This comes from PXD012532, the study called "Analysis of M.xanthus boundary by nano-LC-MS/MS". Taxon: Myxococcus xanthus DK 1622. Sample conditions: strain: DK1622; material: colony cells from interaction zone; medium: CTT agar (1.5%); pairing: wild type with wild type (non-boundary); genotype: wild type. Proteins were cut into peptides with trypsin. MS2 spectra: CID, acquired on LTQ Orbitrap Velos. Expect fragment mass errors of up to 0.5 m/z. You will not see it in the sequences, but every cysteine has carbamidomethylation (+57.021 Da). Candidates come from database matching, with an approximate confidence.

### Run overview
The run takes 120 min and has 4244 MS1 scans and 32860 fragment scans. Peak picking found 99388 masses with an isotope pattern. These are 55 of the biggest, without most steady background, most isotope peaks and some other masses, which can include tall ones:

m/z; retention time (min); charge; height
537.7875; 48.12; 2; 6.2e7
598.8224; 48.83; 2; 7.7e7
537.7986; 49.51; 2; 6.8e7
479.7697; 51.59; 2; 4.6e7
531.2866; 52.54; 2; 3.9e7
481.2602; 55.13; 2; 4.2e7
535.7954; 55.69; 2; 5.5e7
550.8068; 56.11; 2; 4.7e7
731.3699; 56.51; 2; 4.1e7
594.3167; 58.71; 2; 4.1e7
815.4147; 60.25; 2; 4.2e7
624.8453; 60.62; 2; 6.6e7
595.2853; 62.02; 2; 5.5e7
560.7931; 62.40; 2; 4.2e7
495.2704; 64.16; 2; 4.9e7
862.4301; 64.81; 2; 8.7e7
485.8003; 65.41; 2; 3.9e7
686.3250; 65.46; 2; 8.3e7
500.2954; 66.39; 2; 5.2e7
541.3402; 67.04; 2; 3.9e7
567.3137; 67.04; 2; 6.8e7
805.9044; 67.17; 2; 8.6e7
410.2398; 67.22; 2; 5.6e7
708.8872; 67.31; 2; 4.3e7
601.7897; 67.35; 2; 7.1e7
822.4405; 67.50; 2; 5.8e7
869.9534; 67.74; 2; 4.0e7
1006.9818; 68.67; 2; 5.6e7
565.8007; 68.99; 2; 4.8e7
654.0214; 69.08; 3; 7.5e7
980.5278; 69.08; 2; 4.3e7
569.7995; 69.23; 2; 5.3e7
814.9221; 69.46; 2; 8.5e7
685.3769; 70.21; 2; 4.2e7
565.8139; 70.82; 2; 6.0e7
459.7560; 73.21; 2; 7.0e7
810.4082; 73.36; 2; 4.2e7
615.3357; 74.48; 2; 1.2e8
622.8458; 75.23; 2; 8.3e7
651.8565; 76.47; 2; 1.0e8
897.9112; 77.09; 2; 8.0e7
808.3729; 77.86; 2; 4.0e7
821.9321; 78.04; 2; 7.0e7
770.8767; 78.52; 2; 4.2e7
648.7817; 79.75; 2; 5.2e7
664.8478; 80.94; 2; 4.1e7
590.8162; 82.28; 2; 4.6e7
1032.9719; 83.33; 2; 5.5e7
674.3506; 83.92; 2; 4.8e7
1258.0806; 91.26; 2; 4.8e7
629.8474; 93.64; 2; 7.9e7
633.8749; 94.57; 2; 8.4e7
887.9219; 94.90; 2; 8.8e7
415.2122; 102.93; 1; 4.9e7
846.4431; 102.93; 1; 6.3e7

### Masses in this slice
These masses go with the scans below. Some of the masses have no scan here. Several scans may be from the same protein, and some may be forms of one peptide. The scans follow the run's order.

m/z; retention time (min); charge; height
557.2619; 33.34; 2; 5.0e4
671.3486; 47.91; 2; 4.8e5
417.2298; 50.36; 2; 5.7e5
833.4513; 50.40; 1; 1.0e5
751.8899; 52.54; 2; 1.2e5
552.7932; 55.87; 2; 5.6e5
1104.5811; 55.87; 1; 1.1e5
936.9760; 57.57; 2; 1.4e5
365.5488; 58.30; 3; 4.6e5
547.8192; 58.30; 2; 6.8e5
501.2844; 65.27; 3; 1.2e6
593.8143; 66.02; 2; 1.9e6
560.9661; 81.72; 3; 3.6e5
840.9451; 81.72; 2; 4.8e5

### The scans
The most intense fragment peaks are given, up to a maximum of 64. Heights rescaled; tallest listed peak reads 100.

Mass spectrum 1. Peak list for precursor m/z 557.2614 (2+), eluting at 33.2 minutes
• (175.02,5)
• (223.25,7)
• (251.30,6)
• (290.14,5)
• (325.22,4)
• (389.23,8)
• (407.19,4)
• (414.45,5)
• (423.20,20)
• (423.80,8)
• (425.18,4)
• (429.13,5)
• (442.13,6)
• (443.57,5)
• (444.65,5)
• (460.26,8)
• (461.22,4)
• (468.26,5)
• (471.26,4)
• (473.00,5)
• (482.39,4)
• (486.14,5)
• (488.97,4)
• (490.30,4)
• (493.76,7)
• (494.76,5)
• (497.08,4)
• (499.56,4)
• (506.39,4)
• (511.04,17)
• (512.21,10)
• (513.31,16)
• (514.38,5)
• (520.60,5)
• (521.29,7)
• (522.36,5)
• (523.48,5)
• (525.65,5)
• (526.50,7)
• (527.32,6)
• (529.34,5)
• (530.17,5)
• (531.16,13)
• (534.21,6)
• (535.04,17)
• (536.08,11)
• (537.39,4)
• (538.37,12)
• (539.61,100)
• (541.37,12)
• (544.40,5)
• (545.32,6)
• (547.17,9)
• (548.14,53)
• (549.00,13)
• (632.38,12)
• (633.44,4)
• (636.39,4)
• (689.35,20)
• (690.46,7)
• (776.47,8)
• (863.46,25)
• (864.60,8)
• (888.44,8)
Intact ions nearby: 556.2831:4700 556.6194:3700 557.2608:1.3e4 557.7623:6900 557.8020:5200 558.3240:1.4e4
Suggested sequence: YSSSGTAAVDR
Conf.: 99%
Labelled peaks:
y2+: 290.14
y3+: 389.23
y4+: 460.26
y5+: 531.16
y6+: 632.38
y7+: 689.35
y8+: 776.47
y9+: 863.46
b4+: 425.18
y5-H2O+: 513.31
y9-H2O++: 423.20
b4-H2O+: 407.19
prec-H2O++: 548.14
y5-H2O+ isotope: 514.38
y6+ isotope: 633.44
y7+ isotope: 690.46
y9+ isotope: 864.60

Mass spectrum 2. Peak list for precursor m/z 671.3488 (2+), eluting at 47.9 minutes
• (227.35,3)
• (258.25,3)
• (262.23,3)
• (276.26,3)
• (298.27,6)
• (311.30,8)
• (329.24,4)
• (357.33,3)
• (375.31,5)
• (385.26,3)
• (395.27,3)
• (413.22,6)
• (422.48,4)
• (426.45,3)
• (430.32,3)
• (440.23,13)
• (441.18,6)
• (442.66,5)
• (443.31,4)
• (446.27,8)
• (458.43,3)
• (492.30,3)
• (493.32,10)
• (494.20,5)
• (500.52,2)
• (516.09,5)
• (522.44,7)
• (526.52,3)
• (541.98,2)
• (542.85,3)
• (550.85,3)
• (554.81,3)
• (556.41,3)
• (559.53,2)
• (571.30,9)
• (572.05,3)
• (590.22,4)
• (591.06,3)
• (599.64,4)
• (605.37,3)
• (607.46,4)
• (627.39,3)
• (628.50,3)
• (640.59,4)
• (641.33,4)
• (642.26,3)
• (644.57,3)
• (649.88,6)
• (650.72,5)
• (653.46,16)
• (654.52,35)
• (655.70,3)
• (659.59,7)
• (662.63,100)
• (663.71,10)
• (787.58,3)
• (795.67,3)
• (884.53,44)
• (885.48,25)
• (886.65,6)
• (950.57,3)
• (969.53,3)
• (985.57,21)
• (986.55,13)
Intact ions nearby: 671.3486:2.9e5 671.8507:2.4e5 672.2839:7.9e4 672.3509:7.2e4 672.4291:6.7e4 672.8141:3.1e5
Suggested sequence: EAGVTPQHFVTR
Conf.: 99%
Labelled peaks:
y2+: 276.26
y3+: 375.31
y4+: 522.44
y6+: 787.58
y7+: 884.53
y8+: 985.57
y8++: 493.32
y10++: 571.30
b5+: 458.43
b5-H2O+: 440.23
b9-NH3+: 950.57
a4+: 329.24
a5+: 430.32
prec-H2O++: 662.63
y7+ isotope: 885.48
y8+ isotope: 986.55

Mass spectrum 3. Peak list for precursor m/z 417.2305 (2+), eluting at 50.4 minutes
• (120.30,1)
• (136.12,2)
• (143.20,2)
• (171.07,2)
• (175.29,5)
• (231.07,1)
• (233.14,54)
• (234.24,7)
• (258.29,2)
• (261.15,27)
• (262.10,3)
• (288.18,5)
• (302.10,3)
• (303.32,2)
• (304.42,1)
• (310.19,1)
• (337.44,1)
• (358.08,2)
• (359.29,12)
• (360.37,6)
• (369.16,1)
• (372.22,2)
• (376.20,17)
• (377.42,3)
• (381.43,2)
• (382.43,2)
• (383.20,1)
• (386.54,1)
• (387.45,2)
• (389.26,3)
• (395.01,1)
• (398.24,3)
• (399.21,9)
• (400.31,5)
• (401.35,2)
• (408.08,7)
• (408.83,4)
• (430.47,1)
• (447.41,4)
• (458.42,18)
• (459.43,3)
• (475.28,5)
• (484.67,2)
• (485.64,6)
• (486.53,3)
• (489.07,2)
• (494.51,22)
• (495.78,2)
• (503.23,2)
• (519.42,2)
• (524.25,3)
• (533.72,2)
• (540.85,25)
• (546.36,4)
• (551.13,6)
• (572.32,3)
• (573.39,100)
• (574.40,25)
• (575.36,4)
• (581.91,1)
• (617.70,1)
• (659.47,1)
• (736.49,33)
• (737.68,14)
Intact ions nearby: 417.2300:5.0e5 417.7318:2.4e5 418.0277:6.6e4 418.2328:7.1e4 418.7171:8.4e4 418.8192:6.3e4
Suggested sequence: PYDVAIR
Conf.: 99%
Labelled peaks:
y1+: 175.29
y2+: 288.18
y3+: 359.29
y4+: 458.42
y5+: 573.39
y6+: 736.49
b2+: 261.15
b3+: 376.20
b4+: 475.28
b5+: 546.36
a2+: 233.14
imm Y: 136.12
y4+ isotope: 459.43
y5+ isotope: 574.40
y6+ isotope: 737.68

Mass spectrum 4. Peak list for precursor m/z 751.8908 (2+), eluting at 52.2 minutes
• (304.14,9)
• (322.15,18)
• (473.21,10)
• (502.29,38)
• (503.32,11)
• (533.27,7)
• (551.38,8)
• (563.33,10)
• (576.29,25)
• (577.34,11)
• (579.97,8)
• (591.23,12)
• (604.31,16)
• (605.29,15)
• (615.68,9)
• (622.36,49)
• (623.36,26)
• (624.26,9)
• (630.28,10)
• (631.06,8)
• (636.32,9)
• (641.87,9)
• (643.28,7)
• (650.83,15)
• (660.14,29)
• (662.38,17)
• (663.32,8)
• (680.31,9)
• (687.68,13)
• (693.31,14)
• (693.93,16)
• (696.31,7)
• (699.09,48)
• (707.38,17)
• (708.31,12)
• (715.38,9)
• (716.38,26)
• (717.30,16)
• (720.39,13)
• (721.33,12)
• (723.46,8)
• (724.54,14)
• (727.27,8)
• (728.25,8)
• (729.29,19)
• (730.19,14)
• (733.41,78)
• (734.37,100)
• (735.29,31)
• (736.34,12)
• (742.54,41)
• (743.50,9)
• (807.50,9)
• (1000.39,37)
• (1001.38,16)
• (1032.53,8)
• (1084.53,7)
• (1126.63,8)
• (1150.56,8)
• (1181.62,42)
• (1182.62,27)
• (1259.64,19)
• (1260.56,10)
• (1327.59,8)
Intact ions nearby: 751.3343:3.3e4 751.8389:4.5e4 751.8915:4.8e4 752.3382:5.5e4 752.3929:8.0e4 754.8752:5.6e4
Suggested sequence: AIHPNYPSLHEPK
Conf.: 99%
Labelled peaks:
y7+: 807.50
y9+: 1084.53
y10+: 1181.62
y10++: 591.23
y11++: 660.14
y12++: 716.38
b3+: 322.15
b5+: 533.27
b6+: 696.31
b11+: 1259.64
y6-NH3+: 693.31
b3-H2O+: 304.14
prec-H2O++: 742.54
y10+ isotope: 1182.62
b11+ isotope: 1260.56

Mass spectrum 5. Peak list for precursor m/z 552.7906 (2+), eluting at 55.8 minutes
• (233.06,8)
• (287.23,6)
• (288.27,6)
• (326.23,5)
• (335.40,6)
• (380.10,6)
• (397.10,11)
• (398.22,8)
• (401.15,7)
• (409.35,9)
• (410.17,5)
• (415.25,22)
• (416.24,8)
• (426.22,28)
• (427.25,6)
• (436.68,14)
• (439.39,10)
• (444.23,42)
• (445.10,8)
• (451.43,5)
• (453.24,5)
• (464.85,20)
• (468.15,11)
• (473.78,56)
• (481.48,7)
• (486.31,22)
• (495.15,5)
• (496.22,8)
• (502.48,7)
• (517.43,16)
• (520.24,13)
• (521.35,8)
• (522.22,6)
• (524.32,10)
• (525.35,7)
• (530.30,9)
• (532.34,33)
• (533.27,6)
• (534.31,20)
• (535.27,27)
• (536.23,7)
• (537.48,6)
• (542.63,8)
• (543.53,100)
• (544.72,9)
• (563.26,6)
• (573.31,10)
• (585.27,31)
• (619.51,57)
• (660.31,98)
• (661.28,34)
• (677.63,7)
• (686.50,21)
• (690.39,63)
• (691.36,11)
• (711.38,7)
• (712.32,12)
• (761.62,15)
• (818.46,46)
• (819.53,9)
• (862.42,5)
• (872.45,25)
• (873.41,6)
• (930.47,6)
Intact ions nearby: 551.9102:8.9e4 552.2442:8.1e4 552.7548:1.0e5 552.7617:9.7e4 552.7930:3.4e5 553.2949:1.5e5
Suggested sequence: SAQGAASPFLR
Conf.: 99%
Labelled peaks:
y2+: 288.27
y4+: 532.34
y5+: 619.51
y6+: 690.39
y7+: 761.62
y8+: 818.46
y9++: 473.78
b3+: 287.23
b5+: 415.25
b6+: 486.31
b7+: 573.31
b10+: 930.47
b4-H2O+: 326.23
prec-H2O++: 543.53
b5+ isotope: 416.24
y4+ isotope: 533.27
y6+ isotope: 691.36
y8+ isotope: 819.53

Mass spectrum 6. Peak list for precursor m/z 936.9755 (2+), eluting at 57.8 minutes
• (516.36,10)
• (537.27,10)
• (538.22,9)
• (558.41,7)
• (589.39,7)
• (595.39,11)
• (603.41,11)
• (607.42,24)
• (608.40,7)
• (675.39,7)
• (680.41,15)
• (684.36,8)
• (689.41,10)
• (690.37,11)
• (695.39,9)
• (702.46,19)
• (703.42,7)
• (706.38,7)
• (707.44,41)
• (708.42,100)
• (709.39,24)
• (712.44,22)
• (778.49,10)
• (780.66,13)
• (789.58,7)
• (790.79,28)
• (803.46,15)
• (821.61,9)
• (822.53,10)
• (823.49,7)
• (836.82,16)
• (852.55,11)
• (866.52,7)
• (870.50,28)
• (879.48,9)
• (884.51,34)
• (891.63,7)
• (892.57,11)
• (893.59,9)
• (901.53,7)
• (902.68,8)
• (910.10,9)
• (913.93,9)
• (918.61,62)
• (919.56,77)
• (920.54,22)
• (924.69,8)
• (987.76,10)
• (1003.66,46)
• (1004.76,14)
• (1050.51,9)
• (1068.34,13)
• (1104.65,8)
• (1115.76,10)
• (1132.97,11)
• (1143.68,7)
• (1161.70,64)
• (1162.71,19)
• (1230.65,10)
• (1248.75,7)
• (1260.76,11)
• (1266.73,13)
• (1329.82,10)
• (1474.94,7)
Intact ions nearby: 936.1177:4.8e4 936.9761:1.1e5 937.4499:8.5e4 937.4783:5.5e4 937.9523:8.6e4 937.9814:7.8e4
Suggested sequence: AGQVEQVGTPEAVYATPR
Conf.: 90%
Labelled peaks:
y5+: 607.42
y6+: 706.38
y9+: 1003.66
y10+: 1104.65
y11+: 1161.70
y12+: 1260.76
y17++: 901.53
b7+: 712.44
b9+: 870.50
b13+: 1266.73
y5-H2O+: 589.39
y6-NH3+: 689.41
y11-H2O+: 1143.68
b6-H2O+: 595.39
b7-NH3+: 695.39
b9-H2O+: 852.55
b13-H2O+: 1248.75
a7+: 684.36
y5+ isotope: 608.40
y9+ isotope: 1004.76
y11+ isotope: 1162.71

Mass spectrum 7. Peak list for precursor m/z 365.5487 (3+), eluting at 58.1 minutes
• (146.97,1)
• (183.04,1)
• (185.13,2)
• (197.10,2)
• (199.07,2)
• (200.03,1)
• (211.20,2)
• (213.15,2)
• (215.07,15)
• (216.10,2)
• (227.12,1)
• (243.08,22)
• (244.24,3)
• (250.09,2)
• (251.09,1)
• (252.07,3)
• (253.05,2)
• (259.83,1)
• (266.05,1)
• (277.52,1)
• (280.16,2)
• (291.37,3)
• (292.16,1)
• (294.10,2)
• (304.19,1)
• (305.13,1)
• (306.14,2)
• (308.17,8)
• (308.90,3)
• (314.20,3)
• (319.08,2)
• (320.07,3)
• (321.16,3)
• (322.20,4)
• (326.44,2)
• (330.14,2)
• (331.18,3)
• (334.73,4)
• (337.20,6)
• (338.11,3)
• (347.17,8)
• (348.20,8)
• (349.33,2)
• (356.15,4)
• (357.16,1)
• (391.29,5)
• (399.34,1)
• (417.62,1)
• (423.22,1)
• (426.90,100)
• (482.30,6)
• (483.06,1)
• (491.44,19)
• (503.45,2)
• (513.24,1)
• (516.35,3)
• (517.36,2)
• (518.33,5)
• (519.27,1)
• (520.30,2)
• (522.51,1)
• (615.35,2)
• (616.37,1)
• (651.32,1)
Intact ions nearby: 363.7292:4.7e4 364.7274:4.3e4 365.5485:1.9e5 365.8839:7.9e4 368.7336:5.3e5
Suggested sequence: LEALSHIVGR
Conf.: 99%
Labelled peaks:
y3+: 331.18
y5++: 291.37
y6++: 334.73
y7++: 391.29
y8++: 426.90
y9++: 491.44
b2+: 243.08
a2+ or y2-NH3+: 215.07

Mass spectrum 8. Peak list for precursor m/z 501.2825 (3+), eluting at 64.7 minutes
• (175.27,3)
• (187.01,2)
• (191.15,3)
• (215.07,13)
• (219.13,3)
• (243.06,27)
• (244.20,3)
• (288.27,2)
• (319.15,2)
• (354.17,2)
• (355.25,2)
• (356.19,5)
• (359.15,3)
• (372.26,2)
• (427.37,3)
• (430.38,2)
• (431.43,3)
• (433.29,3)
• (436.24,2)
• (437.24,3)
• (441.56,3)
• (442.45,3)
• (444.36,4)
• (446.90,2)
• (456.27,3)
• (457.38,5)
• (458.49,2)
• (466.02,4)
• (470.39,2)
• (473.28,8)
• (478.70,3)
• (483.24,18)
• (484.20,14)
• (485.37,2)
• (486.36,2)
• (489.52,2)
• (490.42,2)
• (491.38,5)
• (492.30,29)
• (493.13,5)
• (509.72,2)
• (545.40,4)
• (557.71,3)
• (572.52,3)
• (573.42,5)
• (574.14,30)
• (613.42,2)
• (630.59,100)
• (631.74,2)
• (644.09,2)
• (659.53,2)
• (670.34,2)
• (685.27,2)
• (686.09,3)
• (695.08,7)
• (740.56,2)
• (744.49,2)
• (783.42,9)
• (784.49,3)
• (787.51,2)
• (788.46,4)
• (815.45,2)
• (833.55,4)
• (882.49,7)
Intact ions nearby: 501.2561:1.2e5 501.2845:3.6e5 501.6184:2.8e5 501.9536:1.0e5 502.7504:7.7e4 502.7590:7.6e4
Suggested sequence: LELGAGKPYDVAIR
Conf.: 99%
Labelled peaks:
y2+: 288.27
y3+: 359.15
y7+: 833.55
y9++: 509.72
y10++: 545.40
y11++: 574.14
y12++: 630.59
b2+: 243.06
b3+: 356.19
a2+: 215.07

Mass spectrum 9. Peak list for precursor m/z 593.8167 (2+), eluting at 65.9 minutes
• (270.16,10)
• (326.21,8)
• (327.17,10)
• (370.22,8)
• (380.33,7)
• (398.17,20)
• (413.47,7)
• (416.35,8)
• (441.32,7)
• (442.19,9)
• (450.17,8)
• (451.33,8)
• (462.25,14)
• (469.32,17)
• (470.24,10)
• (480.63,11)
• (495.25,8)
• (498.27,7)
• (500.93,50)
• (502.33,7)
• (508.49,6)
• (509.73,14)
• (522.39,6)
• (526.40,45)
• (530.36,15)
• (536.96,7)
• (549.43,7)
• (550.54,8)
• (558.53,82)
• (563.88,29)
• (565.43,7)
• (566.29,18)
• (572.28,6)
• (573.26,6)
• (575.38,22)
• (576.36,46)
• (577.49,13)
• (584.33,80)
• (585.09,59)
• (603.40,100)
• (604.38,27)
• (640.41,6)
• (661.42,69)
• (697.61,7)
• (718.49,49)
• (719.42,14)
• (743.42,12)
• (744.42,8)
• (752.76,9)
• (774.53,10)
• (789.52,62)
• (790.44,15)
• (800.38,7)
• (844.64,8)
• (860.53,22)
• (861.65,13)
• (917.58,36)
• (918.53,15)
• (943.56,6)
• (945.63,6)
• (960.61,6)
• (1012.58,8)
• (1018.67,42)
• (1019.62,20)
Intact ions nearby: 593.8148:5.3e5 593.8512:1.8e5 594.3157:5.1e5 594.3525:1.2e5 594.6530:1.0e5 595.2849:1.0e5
Suggested sequence: APTGAADPFALR
Conf.: 99%
Labelled peaks:
y5+: 603.40
y6+: 718.49
y7+: 789.52
y8+: 860.53
y9+: 917.58
y10+: 1018.67
y11++: 558.53
b3+: 270.16
b4+: 327.17
b5+: 398.17
b6+: 469.32
b7+: 584.33
b11+: 1012.58
b5-H2O+: 380.33
b6-H2O+: 451.33
b7-H2O+: 566.29
a5+: 370.22
a6+: 441.32
y5+ isotope: 604.38
y6+ isotope: 719.42
y7+ isotope: 790.44
y8+ isotope: 861.65
y9+ isotope: 918.53
y10+ isotope: 1019.62

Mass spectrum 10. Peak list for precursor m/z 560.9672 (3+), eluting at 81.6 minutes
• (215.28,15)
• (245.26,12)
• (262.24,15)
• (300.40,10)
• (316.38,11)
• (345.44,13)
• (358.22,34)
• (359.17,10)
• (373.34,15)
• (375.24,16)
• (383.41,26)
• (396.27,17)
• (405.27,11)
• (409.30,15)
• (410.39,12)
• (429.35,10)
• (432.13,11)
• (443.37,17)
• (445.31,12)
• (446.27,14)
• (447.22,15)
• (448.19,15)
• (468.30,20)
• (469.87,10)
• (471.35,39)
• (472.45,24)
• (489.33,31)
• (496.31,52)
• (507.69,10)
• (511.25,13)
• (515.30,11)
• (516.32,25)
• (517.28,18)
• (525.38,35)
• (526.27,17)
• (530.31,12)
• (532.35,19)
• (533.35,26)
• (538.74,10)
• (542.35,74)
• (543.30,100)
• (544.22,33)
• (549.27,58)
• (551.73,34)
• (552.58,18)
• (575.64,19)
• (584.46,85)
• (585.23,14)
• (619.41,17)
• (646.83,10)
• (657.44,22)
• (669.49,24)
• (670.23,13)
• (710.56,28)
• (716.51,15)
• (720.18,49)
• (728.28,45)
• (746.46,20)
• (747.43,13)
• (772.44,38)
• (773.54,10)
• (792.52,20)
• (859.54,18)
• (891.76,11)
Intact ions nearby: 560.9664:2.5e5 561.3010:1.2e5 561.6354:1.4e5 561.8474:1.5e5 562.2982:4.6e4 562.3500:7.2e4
Suggested sequence: EITGLKPAVDTFFDK
Conf.: 99%
Labelled peaks:
y2+: 262.24
y3+: 409.30
y5+: 657.44
y6+: 772.44
y10++: 584.46
y12++: 669.49
y13++: 720.18
b13++: 710.56
b5-H2O+: 496.31
y6+ isotope: 773.54

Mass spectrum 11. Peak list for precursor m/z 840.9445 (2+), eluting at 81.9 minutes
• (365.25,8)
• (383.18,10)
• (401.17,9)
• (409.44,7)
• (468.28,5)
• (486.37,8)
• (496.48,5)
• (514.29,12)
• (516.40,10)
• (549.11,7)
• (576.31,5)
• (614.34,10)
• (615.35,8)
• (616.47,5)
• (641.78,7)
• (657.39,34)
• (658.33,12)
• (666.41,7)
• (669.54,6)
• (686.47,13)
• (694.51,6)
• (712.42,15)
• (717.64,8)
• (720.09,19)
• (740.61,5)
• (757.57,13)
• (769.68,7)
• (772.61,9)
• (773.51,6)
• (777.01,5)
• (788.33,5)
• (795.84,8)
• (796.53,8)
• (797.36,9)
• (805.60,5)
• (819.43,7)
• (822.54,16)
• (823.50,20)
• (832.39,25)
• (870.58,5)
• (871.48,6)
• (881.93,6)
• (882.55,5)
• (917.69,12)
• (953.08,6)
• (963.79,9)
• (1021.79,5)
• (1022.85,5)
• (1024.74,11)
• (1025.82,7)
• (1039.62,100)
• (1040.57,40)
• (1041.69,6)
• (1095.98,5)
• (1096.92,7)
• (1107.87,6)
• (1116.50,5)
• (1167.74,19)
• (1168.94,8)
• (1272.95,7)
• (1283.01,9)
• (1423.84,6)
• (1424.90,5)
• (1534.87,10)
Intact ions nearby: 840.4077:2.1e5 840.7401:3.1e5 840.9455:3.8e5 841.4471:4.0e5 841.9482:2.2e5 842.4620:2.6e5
The same neutral mass as scan 10, in a different charge state and at about the same time. Recurring here: scan 10's y3+, y5+, y6+, y12++ and y13++.
Suggested sequence: EITGLKPAVDTFFDK
Conf.: 99%
Labelled peaks:
y3+: 409.44
y5+: 657.39
y6+: 772.61
y7+: 871.48
y9+: 1039.62
y10+: 1167.74
y12++: 669.54
y13++: 720.09
b4+: 401.17
b5+: 514.29
b10+: 1024.74
b12+: 1272.95
b14+: 1534.87
b4-H2O+: 383.18
b5-H2O+: 496.48
b11-H2O+: 1107.87
a5+: 486.37
a6+: 614.34
y5+ isotope: 658.33
b10+ isotope: 1025.82
y9+ isotope: 1040.57
y10+ isotope: 1168.94

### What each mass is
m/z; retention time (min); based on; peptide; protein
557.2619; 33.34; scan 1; YSSSGTAAVDR; Iron ABC transporter, ATP-binding protein (Q1DE85)
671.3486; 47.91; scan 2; EAGVTPQHFVTR; M18 family aminopeptidase (Q1D9S1)
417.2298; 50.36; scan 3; PYDVAIR; Membrane protein (Q1CY80)
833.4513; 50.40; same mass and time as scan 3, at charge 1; PYDVAIR; Membrane protein (Q1CY80)
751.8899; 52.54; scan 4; AIHPNYPSLHEPK; M18 family aminopeptidase (Q1D9S1)
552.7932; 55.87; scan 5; SAQGAASPFLR; M18 family aminopeptidase (Q1D9S1)
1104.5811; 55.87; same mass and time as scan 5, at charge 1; SAQGAASPFLR; M18 family aminopeptidase (Q1D9S1)
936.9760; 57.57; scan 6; AGQVEQVGTPEAVYATPR; Iron ABC transporter, ATP-binding protein (Q1DE85)
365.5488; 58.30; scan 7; LEALSHIVGR; glyS
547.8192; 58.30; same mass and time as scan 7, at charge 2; LEALSHIVGR; glyS
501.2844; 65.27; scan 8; LELGAGKPYDVAIR; Membrane protein (Q1CY80)
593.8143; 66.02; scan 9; APTGAADPFALR; glyS
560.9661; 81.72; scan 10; EITGLKPAVDTFFDK; glyS
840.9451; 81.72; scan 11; EITGLKPAVDTFFDK; glyS

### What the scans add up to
- Scans 1 and 6: 2 peptides of Iron ABC transporter, ATP-binding protein (MXAN_0772, Q1DE85). These scans cover residues 13-23 and 213-230 of its 352 residues.
- Scans 2, 4 and 5: 3 peptides of M18 family aminopeptidase (MXAN_2382, Q1D9S1). These scans cover residues 291-301, 336-348 and 383-394 of its 450 residues.
- Scans 3 and 8: 2 peptides of Membrane protein (MXAN_6520, Q1CY80). These scans cover residues 349-362 of its 894 residues.
- Scans 7, 9, 10 and 11: 3 peptides of Glycine--tRNA ligase beta subunit (glyS, Q1D7R9). These scans cover residues 470-481, 570-579 and 647-661 of its 703 residues.